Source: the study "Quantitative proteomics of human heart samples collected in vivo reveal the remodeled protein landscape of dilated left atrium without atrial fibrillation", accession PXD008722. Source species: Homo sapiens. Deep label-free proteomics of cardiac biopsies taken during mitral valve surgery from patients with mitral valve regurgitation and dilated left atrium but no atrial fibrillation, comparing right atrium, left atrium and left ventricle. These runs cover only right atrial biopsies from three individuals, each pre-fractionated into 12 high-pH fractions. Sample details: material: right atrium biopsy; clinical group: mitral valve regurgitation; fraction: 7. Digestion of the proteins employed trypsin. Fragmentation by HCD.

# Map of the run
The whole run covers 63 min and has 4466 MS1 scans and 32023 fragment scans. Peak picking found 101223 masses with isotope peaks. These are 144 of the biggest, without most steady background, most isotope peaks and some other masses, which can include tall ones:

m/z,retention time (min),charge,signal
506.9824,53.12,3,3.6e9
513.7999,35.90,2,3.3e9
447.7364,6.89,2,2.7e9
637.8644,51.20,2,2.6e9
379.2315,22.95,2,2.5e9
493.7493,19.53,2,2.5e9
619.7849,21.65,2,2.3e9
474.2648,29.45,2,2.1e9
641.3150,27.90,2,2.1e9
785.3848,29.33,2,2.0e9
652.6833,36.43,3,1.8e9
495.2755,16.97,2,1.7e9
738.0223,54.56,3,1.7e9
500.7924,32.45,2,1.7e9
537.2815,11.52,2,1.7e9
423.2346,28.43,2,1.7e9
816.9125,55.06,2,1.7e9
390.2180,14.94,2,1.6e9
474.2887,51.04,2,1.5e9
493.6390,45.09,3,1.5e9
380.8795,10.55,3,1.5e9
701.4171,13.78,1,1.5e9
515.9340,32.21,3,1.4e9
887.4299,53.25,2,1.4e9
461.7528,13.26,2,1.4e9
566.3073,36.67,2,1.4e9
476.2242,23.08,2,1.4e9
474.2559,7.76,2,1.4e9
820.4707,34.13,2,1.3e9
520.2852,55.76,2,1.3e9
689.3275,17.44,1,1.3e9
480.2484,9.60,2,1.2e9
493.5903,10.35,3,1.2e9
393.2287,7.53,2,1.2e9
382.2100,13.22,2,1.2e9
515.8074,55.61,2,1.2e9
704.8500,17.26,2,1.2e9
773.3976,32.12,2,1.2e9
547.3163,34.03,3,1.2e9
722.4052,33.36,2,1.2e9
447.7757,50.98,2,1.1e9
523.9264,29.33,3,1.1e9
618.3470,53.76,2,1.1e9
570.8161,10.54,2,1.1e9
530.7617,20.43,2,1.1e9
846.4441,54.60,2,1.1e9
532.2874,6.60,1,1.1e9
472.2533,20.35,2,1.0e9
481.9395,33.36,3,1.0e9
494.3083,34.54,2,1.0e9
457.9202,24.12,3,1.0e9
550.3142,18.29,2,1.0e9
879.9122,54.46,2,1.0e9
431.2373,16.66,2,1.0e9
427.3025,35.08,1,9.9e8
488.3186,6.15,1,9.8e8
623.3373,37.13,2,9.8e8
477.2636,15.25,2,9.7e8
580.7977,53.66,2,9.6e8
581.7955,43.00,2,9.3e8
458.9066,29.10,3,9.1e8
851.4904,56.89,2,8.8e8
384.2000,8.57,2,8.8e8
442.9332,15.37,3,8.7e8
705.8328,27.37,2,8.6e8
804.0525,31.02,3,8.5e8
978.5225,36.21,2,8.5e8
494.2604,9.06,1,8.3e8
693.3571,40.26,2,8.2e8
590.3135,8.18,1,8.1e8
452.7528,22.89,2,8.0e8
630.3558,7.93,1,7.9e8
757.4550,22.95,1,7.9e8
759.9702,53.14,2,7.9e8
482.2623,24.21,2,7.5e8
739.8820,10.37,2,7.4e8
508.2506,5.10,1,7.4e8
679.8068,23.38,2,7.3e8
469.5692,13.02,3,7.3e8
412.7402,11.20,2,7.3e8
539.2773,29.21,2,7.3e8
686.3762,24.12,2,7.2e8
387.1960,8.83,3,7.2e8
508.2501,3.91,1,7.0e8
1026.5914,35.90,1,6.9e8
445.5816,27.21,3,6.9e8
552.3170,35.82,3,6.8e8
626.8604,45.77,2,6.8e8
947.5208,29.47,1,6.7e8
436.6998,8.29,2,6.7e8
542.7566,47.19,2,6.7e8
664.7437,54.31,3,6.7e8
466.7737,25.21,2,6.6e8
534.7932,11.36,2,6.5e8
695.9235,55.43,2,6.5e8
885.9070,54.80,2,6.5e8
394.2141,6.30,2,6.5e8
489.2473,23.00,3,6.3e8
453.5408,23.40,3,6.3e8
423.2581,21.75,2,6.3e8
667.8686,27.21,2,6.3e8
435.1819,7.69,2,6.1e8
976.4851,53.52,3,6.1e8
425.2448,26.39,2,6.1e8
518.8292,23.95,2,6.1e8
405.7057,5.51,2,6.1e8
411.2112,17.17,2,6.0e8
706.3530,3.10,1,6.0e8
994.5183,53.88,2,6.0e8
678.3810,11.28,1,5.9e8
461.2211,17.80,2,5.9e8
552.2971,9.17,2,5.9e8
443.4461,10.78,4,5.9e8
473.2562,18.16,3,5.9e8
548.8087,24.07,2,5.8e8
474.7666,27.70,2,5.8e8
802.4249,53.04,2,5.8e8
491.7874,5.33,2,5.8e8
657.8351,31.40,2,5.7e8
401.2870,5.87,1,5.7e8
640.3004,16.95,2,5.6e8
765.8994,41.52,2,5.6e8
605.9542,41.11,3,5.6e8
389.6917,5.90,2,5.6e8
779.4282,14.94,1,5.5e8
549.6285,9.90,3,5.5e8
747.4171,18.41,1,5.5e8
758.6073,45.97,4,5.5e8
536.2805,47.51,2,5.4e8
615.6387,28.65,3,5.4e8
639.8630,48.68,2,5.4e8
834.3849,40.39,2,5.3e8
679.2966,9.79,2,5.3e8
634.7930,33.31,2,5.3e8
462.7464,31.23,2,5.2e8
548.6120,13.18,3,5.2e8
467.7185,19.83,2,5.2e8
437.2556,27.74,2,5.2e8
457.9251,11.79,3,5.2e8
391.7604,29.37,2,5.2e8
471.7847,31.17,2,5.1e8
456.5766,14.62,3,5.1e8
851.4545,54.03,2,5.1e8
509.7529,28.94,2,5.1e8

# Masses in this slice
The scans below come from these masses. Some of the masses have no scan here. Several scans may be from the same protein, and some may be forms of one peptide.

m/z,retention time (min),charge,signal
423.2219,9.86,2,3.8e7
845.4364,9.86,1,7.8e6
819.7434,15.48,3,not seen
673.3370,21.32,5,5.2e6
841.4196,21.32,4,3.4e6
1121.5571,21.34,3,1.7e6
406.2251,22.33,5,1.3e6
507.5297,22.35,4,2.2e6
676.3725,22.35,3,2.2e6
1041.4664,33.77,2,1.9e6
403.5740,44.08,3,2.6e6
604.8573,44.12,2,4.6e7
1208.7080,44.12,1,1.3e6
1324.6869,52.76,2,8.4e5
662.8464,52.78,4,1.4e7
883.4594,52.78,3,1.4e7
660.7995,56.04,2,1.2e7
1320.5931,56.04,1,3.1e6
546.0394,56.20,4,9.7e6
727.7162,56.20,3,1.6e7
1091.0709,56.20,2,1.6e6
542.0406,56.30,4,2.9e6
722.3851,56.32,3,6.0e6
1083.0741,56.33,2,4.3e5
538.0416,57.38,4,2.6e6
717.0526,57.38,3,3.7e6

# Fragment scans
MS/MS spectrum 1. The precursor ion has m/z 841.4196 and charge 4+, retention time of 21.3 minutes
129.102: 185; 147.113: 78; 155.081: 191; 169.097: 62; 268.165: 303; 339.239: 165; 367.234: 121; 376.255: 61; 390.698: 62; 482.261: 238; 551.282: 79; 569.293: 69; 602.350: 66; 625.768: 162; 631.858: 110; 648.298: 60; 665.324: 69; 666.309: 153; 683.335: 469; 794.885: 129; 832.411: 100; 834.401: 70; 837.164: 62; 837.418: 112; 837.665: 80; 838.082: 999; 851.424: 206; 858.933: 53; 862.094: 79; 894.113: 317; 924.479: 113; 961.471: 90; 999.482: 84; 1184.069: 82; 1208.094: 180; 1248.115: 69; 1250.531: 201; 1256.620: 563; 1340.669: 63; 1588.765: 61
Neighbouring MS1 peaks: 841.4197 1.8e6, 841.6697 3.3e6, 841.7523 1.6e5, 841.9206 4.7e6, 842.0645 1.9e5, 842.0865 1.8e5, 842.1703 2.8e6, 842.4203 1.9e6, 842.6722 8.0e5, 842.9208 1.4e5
Peptide call: PGLVDSNPAPPESQEKKPLKPC(+57.02)C(+57.02)AC(+57.02)PETKK
Certainty: 90%
Other possibilities: nothing close
Source protein: Cytochrome c oxidase copper chaperone (COX17, Q14061)
Fragment assignments: 129.102 [y1-H2O]; 147.113 [y1]; 155.081 [b2]; 169.097 [PA internal]; 268.165 [b3]; 339.239 [a4]; 367.234 [b4]; 376.255 [y3]; 482.261 [b5]; 551.282 [b6-H2O]; 569.293 [b6]; 602.350 [y5]; 625.768 [y10^2]; 665.324 [b7-H2O]; 666.309 [b7-NH3]; 683.335 [b7]; 794.885 [y13^2]; 834.401 [b9-NH3]; 837.164 [p-NH3^4]; 837.418 [p-NH3^4 isotope]; 837.665 [p-NH3^4 2nd isotope]; 838.082 [y21^3]; 851.424 [b9]; 858.933 [y14^2]; 894.113 [y23^3]; 999.482 [y26^3]; 1208.094 [y20^2]; 1248.115 [y21-NH3^2]; 1250.531 [y10]; 1256.620 [y21^2]; 1340.669 [y23^2]; 1588.765 [y13]

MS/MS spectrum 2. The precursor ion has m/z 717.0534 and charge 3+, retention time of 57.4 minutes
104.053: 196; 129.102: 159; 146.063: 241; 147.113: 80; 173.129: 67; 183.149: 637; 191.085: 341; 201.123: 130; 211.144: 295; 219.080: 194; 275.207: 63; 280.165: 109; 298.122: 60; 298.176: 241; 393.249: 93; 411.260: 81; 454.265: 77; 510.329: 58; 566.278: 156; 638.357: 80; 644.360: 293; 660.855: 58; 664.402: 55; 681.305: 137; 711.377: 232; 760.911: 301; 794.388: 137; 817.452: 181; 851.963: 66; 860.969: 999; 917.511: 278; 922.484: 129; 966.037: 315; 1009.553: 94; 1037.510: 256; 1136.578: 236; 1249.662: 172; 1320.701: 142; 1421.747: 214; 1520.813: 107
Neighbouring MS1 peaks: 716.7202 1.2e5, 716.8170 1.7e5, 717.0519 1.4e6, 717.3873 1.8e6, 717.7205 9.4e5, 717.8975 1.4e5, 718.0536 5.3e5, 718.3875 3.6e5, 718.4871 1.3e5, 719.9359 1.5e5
Peptide call: MSPLSIVTALVDKIDMC(+57.02)KK
Certainty: 99%
Other possibilities: nothing close
Source protein: Acyl-coenzyme A thioesterase 9, mitochondrial (ACOT9, Q9Y305)
Fragment assignments: 104.053 [imm M]; 129.102 [y1-H2O]; 147.113 [y1]; 173.129 [LS-CO internal]; 183.149 [PL-CO internal]; 191.085 [a2]; 201.123 [LS internal]; 211.144 [PL internal]; 219.080 [b2]; 275.207 [y2]; 280.165 [SPL-H2O internal]; 298.122 [b3-H2O]; 298.176 [SPL internal]; 411.260 [PLSI internal]; 510.329 [PLSIV internal]; 566.278 [y4]; 644.360 [y17^3]; 660.855 [y11^2]; 681.305 [y5]; 711.377 [y12^2]; 760.911 [y13^2]; 794.388 [y6]; 817.452 [y14^2]; 851.963 [y15-H2O^2]; 860.969 [y15^2]; 917.511 [y16^2]; 922.484 [y7]; 966.037 [y17^2]; 1009.553 [y18^2]; 1037.510 [y8]; 1136.578 [y9]; 1249.662 [y10]; 1320.701 [y11]; 1421.747 [y12]; 1520.813 [y13]

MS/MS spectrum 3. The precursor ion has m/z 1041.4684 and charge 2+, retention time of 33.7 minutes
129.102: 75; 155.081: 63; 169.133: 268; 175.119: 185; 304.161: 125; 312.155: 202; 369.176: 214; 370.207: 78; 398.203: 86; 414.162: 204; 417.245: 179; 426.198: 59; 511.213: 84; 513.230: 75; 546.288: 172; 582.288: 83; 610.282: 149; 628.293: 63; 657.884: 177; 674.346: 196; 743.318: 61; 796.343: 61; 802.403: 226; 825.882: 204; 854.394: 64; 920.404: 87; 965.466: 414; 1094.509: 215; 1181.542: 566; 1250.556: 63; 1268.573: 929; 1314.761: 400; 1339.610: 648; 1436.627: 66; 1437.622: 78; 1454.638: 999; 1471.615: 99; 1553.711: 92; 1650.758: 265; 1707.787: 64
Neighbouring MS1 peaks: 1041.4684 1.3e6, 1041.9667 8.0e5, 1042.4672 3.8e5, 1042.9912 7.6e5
Peptide call: Q(+0.98)TSGGPVDASSEYQQELER
Certainty: 98%
Other possibilities: nothing close
Source protein: ATP synthase peripheral stalk subunit F6, mitochondrial (ATP5PF, P18859)
Fragment assignments: 155.081 [GP internal]; 175.119 [y1]; 304.161 [y2]; 312.155 [PVD internal]; 369.176 [GPVD internal]; 414.162 [b5-H2O]; 417.245 [y3]; 511.213 [b6-H2O]; 546.288 [y4]; 610.282 [b7-H2O]; 628.293 [b7]; 674.346 [y5]; 743.318 [b8]; 796.343 [b9-H2O]; 802.403 [y6]; 825.882 [y14^2]; 854.394 [y15^2]; 965.466 [y7]; 1094.509 [y8]; 1181.542 [y9]; 1250.556 [y10-H2O]; 1268.573 [y10]; 1339.610 [y11]; 1436.627 [y12-H2O]; 1437.622 [y12-NH3]; 1454.638 [y12]; 1553.711 [y13]; 1650.758 [y14]; 1707.787 [y15]

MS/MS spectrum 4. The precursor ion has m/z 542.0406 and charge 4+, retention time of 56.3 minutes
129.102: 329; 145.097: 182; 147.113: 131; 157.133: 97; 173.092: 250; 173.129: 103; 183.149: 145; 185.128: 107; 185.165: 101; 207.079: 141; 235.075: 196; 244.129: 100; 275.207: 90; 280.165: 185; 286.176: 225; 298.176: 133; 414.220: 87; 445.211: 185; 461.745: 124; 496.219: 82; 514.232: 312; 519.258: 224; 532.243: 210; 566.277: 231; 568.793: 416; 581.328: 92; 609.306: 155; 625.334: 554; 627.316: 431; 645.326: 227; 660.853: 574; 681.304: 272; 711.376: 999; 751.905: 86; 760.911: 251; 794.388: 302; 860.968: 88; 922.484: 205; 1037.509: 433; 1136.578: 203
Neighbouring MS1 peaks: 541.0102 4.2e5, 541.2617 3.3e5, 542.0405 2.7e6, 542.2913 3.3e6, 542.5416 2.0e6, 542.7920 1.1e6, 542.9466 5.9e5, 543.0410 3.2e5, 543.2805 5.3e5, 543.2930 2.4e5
Compared with scan 2, the neutral mass is about 15.99 Da heavier. Recurring here: scan 2's y6, y7, y8, y9, y11^2, y12^2, y13^2 and y15^2. Moved by the same mass: scan 2's b2 to 235.075.
Peptide call: M(+15.99)SPLSIVTALVDKIDMC(+57.02)KK
Certainty: 99%
Other possibilities: nothing close
Source protein: Acyl-coenzyme A thioesterase 9, mitochondrial (ACOT9, Q9Y305)
Fragment assignments: 129.102 [y1-H2O]; 145.097 [TA-CO internal]; 147.113 [y1]; 157.133 [AL-CO internal]; 173.092 [TA internal]; 185.128 [AL internal]; 207.079 [a2]; 235.075 [b2]; 244.129 [DK internal]; 275.207 [y2]; 280.165 [SPL-H2O internal]; 286.176 [TAL internal]; 298.176 [SPL internal]; 445.211 [b4]; 461.745 [y7^2]; 514.232 [b5-H2O]; 519.258 [y8^2]; 532.243 [b5]; 566.277 [y4]; 568.793 [y9^2]; 581.328 [b6-CH4SO]; 625.334 [y10^2]; 627.316 [b6-H2O]; 645.326 [b6]; 660.853 [y11^2]; 681.304 [y5]; 711.376 [y12^2]; 751.905 [y13-H2O^2]; 760.911 [y13^2]; 794.388 [y6]; 860.968 [y15^2]; 922.484 [y7]; 1037.509 [y8]; 1136.578 [y9]

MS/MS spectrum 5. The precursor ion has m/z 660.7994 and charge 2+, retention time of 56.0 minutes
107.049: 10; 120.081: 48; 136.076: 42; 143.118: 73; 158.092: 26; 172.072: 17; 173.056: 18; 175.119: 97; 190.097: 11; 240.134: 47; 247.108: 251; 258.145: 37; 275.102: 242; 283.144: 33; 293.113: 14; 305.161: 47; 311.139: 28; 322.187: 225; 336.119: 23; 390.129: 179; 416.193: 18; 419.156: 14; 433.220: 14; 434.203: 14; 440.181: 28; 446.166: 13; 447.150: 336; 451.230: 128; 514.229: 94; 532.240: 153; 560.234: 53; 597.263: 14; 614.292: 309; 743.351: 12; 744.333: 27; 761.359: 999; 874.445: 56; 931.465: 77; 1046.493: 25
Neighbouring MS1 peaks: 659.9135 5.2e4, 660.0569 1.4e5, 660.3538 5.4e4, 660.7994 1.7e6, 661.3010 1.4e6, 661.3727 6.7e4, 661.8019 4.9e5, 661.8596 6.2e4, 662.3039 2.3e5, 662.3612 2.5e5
Peptide call: (-17.03)-QYDGIFYEFR
Certainty: 99%
Other possibilities: nothing close
Source protein: Protein NipSnap homolog 3A (NIPSNAP3A, Q9UFN0)
Fragment assignments: 120.081 [imm F]; 136.076 [imm Y]; 158.092 [y1-NH3]; 173.056 [DG internal]; 175.119 [y1]; 247.108 [a2]; 275.102 [b2]; 283.144 [FY-CO internal]; 293.113 [YE internal]; 305.161 [y2-NH3]; 311.139 [FY internal]; 322.187 [y2]; 336.119 [YDG internal]; 390.129 [b3]; 419.156 [a4]; 433.220 [y3-H2O]; 434.203 [y3-NH3]; 440.181 [FYE internal]; 447.150 [b4]; 451.230 [y3]; 532.240 [a5]; 560.234 [b5]; 597.263 [y4-NH3]; 614.292 [y4]; 743.351 [y5-H2O]; 744.333 [y5-NH3]; 761.359 [y5]; 874.445 [y6]; 931.465 [y7]; 1046.493 [y8]

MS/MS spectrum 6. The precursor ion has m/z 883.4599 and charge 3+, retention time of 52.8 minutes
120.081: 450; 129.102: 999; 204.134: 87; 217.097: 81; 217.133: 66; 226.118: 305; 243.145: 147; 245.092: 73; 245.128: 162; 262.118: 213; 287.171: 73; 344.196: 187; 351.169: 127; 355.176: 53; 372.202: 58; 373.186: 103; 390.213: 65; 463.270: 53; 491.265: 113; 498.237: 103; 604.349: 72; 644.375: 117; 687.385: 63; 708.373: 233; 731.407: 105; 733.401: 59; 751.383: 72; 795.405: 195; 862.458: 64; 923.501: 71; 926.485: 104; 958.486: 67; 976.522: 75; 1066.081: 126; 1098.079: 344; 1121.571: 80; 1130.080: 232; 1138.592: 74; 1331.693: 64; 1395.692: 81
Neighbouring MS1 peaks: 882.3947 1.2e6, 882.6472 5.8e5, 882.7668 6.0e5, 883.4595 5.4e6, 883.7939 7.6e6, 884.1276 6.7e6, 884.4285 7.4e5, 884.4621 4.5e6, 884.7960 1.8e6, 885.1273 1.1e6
Peptide call: FNKPFVFLM(+15.99)IEQNTKSPLFM(+15.99)GK
Certainty: 99%
Other possibilities: nothing close
Source protein: Alpha-1-antitrypsin (SERPINA1, P01009)
Fragment assignments: 120.081 [imm F]; 129.102 [y1-H2O]; 204.134 [y2]; 217.133 [PF-CO internal]; 243.145 [NK internal]; 245.092 [b2-NH3]; 245.128 [PF internal]; 262.118 [b2]; 287.171 [y3-CH4SO]; 344.196 [PFV internal]; 351.169 [y3]; 372.202 [b3-H2O]; 373.186 [b3-NH3]; 390.213 [b3]; 491.265 [PFVF internal]; 498.237 [y4]; 604.349 [PFVFL internal]; 644.375 [y6-CH4SO]; 708.373 [y6]; 731.407 [y7-CH4SO]; 733.401 [b6]; 751.383 [PFVFLM(+15.99) internal]; 795.405 [y7]; 862.458 [b7-H2O]; 923.501 [y8]; 926.485 [y16-CH4SO^2]; 958.486 [y16^2]; 976.522 [b8-NH3]; 1098.079 [y19-CH4SO^2]; 1121.571 [y10-NH3]; 1130.080 [y19^2]; 1138.592 [y10]; 1331.693 [y12-CH4SO]; 1395.692 [y12]

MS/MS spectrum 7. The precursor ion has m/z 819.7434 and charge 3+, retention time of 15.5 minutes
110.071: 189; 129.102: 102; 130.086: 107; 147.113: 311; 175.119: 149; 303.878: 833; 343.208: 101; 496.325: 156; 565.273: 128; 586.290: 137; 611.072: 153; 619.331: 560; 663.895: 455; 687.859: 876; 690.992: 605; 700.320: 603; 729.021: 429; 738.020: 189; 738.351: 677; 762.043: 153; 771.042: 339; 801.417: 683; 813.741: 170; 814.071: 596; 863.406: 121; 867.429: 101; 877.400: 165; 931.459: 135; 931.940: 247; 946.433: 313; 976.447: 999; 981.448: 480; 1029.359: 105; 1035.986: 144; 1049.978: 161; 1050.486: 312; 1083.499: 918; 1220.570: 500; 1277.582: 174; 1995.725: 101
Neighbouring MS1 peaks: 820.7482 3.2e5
Peptide call: VGNPLDRDTDHGPQNHHAHLVK
Certainty: 90%
Other possibilities: nothing close
Source protein: Cytosolic 10-formyltetrahydrofolate dehydrogenase (ALDH1L1, O75891)
Fragment assignments: 110.071 [imm H]; 129.102 [a2]; 130.086 [y1-NH3]; 147.113 [y1]; 496.325 [y4]; 619.331 [y11^2]; 687.859 [y12^2]; 813.741 [p-H2O^3]; 814.071 [p-NH3^3]; 867.429 [b8]; 877.400 [b16^2]; 931.459 [y16^2]; 981.448 [b18^2]; 1049.978 [b19^2]; 1050.486 [b19^2 isotope]; 1083.499 [b10]; 1220.570 [b11]; 1277.582 [b12]

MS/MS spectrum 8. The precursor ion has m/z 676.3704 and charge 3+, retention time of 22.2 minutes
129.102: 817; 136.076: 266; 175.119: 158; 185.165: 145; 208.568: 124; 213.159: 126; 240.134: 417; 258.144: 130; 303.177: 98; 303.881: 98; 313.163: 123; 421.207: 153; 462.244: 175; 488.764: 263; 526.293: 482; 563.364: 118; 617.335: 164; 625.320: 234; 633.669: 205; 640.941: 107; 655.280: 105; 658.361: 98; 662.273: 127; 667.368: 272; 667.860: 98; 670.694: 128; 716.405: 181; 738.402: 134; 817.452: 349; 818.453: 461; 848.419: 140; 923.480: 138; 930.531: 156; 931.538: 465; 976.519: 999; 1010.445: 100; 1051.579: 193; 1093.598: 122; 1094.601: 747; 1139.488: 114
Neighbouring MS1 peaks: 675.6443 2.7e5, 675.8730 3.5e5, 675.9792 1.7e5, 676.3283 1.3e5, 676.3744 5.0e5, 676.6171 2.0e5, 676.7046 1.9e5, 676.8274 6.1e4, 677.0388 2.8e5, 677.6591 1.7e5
Peptide call: ARYPHLGQKPGGSDFLRK
Certainty: 90%
Other possibilities: nothing close
Source protein: cAMP-regulated phosphoprotein 19 (ARPP19, P56211)
Fragment assignments: 129.102 [y1-H2O]; 136.076 [imm Y]; 313.163 [b5^2]; 462.244 [b8^2]; 488.764 [y9^2]; 526.293 [b9^2]; 563.364 [y4]; 625.320 [b5]; 670.694 [p-NH3^3]; 738.402 [b6]; 923.480 [b8]; 976.519 [y9]; 1051.579 [b9]
Probably co-isolated: EKYLTVQNTVR [z=2] - 175.119 [y1]; 258.144 [b2]; 421.207 [b3]; 617.335 [y5]; 716.405 [y6]; 817.452 [y7]; 930.531 [y8]; 1093.598 [y9]

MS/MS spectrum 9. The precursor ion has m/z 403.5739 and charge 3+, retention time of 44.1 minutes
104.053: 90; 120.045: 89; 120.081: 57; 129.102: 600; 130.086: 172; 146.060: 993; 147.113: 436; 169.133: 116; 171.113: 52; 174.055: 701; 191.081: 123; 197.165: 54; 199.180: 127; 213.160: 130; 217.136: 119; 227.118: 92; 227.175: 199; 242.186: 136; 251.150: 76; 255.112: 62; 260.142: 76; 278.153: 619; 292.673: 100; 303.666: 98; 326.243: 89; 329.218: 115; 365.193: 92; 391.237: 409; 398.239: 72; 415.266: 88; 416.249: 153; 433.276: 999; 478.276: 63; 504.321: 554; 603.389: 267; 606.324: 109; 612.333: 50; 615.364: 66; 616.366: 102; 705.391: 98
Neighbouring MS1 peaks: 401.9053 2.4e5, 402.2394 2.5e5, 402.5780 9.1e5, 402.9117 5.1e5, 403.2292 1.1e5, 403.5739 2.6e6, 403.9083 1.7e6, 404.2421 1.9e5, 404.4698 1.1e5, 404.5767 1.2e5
Peptide call: KLSSW(+3.99)VLLMK
Certainty: 90%
Other possibilities: nothing close
Source protein: Alpha-1-antitrypsin (SERPINA1, P01009)
Fragment assignments: 104.053 [imm M]; 129.102 [y1-H2O]; 130.086 [y1-NH3]; 147.113 [y1]; 242.186 [b2]; 260.142 [y2-H2O]; 278.153 [y2]; 303.666 [b5^2]; 326.243 [VLL internal]; 329.218 [b3]; 391.237 [y3]; 398.239 [b4-H2O]; 416.249 [b4]; 504.321 [y4]; 603.389 [y5]; 606.324 [b5]; 705.391 [b6]

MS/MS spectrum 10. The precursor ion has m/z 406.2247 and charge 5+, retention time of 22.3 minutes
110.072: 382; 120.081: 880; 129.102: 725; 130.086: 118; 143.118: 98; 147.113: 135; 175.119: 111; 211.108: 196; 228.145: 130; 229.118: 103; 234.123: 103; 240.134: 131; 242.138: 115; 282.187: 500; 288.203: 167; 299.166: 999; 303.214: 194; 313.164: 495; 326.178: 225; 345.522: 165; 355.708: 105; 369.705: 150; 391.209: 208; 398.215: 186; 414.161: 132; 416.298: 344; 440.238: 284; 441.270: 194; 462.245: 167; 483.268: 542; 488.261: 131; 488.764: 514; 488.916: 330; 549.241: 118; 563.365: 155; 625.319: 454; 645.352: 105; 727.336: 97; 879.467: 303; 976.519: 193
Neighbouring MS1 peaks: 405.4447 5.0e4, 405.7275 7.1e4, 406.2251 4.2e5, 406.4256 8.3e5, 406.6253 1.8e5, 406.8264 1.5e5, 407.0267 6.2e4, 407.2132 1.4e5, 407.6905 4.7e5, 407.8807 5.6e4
Same neutral mass as scan 8, at another charge and at about the same time. Recurring here: scan 8's b5, b5^2, b8^2, y4, y9 and y9^2.
Peptide call: ARYPHLGQKPGGSDFLRK
Certainty: 99%
Other possibilities: nothing close
Source protein: cAMP-regulated phosphoprotein 19 (ARPP19, P56211)
Fragment assignments: 110.072 [imm H]; 120.081 [imm F]; 129.102 [y1-H2O]; 130.086 [y1-NH3]; 147.113 [y1]; 228.145 [b2]; 282.187 [y4^2]; 303.214 [y2]; 313.164 [b5^2]; 326.178 [y9^3]; 369.705 [b6^2]; 391.209 [b3]; 398.215 [b7^2]; 414.161 [PGGSD internal]; 416.298 [y3]; 440.238 [y8^2]; 462.245 [b8^2]; 488.261 [b4]; 488.764 [y9^2]; 488.916 [b14^3]; 563.365 [y4]; 625.319 [b5]; 645.352 [y12^2]; 879.467 [y8]; 976.519 [y9]

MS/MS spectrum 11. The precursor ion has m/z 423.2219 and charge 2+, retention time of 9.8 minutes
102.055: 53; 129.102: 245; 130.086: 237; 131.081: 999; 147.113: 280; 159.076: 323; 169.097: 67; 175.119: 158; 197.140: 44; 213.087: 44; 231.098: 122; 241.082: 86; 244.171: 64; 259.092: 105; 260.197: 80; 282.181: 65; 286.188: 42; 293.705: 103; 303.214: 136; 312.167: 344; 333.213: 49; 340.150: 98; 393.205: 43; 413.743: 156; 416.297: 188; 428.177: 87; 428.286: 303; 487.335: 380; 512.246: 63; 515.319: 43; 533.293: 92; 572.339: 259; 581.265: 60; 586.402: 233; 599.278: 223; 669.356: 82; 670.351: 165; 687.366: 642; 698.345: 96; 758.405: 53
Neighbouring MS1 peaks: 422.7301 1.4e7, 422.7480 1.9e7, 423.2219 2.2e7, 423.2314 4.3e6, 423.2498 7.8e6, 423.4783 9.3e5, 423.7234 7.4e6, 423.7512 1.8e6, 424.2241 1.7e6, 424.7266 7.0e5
Peptide call: SADGSPALK
Certainty: 99%
Other possibilities: nothing close
Source protein: Glutathione synthetase (GSS, P48637)
Fragment assignments: 129.102 [y1-H2O]; 130.086 [y1-NH3]; 131.081 [a2]; 147.113 [y1]; 159.076 [b2]; 169.097 [PA internal]; 260.197 [y2]; 282.181 [PAL internal]; 428.286 [y4]; 515.319 [y5]; 572.339 [y6]; 669.356 [y7-H2O]; 687.366 [y7]; 758.405 [y8]

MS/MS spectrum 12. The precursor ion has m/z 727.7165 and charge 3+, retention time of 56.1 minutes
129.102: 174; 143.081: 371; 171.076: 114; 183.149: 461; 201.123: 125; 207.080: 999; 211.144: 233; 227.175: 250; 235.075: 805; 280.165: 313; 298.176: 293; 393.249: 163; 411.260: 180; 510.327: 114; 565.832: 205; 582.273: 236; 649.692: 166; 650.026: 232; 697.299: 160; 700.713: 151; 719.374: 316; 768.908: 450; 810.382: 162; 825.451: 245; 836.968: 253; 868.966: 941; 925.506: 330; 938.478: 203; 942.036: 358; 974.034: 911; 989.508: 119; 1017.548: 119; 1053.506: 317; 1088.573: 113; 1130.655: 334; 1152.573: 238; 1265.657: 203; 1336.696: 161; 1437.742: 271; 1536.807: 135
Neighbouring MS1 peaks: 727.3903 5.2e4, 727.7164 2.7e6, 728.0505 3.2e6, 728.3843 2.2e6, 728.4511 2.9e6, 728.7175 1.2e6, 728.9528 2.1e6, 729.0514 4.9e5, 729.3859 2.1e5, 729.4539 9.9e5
Relative to scan 4, this peptide measures about 15.99 Da heavier. Shared peaks include scan 4's b2. Shifted by that mass: scan 4's y4 to 582.273, y5 to 697.299, y6 to 810.382, y7 to 938.478, y8 to 1053.506.
Peptide call: M(+15.99)SPLSIVTALVDKIDM(+15.99)C(+57.02)KK
Certainty: 99%
Other possibilities: nothing close
Source protein: Acyl-coenzyme A thioesterase 9, mitochondrial (ACOT9, Q9Y305)
Fragment assignments: 129.102 [y1-H2O]; 171.076 [b2-CH4SO]; 183.149 [PL-CO internal]; 201.123 [LS internal]; 207.080 [a2]; 211.144 [PL internal]; 235.075 [b2]; 280.165 [SPL-H2O internal]; 298.176 [SPL internal]; 411.260 [PLSI internal]; 510.327 [PLSIV internal]; 582.273 [y4]; 649.692 [y17^3]; 650.026 [y17^3 isotope]; 697.299 [y5]; 719.374 [y12^2]; 768.908 [y13^2]; 810.382 [y6]; 825.451 [y14^2]; 836.968 [y15-CH4SO^2]; 868.966 [y15^2]; 925.506 [y16^2]; 938.478 [y7]; 942.036 [y17-CH4SO^2]; 974.034 [y17^2]; 989.508 [y8-CH4SO]; 1017.548 [y18^2]; 1053.506 [y8]; 1088.573 [y9-CH4SO]; 1152.573 [y9]; 1265.657 [y10]; 1336.696 [y11]; 1437.742 [y12]; 1536.807 [y13]

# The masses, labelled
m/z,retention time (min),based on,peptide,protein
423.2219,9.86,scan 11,SADGSPALK,GSS
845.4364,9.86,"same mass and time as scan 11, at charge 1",SADGSPALK,GSS
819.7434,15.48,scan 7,VGNPLDRDTDHGPQNHHAHLVK,ALDH1L1
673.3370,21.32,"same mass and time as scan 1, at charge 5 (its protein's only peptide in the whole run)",PGLVDSNPAPPESQEKKPLKPC(+57.02)C(+57.02)AC(+57.02)PETKK,COX17 (rests on one peptide)
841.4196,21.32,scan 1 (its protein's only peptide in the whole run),PGLVDSNPAPPESQEKKPLKPC(+57.02)C(+57.02)AC(+57.02)PETKK,COX17 (rests on one peptide)
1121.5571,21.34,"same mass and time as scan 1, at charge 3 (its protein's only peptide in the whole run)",PGLVDSNPAPPESQEKKPLKPC(+57.02)C(+57.02)AC(+57.02)PETKK,COX17 (rests on one peptide)
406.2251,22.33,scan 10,ARYPHLGQKPGGSDFLRK,ARPP19
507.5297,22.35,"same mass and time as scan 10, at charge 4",ARYPHLGQKPGGSDFLRK,ARPP19
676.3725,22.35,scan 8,ARYPHLGQKPGGSDFLRK,ARPP19
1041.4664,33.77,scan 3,Q(+0.98)TSGGPVDASSEYQQELER,ATP5PF
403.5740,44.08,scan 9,KLSSW(+3.99)VLLMK,SERPINA1
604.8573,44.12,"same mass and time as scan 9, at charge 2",KLSSW(+3.99)VLLMK,SERPINA1
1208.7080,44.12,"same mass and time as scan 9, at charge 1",KLSSW(+3.99)VLLMK,SERPINA1
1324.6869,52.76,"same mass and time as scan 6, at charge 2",FNKPFVFLM(+15.99)IEQNTKSPLFM(+15.99)GK,SERPINA1
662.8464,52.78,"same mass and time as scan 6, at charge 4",FNKPFVFLM(+15.99)IEQNTKSPLFM(+15.99)GK,SERPINA1
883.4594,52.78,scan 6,FNKPFVFLM(+15.99)IEQNTKSPLFM(+15.99)GK,SERPINA1
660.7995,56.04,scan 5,(-17.03)-QYDGIFYEFR,NIPSNAP3A
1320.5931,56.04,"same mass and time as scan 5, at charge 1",(-17.03)-QYDGIFYEFR,NIPSNAP3A
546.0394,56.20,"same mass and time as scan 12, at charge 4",M(+15.99)SPLSIVTALVDKIDM(+15.99)C(+57.02)KK,ACOT9
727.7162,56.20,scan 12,M(+15.99)SPLSIVTALVDKIDM(+15.99)C(+57.02)KK,ACOT9
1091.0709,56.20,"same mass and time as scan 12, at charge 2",M(+15.99)SPLSIVTALVDKIDM(+15.99)C(+57.02)KK,ACOT9
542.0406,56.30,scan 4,M(+15.99)SPLSIVTALVDKIDMC(+57.02)KK,ACOT9
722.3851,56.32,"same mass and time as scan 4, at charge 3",M(+15.99)SPLSIVTALVDKIDMC(+57.02)KK,ACOT9
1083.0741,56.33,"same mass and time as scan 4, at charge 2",M(+15.99)SPLSIVTALVDKIDMC(+57.02)KK,ACOT9
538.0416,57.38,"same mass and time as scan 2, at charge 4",MSPLSIVTALVDKIDMC(+57.02)KK,ACOT9
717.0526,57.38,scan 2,MSPLSIVTALVDKIDMC(+57.02)KK,ACOT9

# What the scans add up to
- Scans 6 and 9: 2 peptides of Alpha-1-antitrypsin (SERPINA1, P01009). These scans cover residues 258-267 and 390-411 of its 418 residues.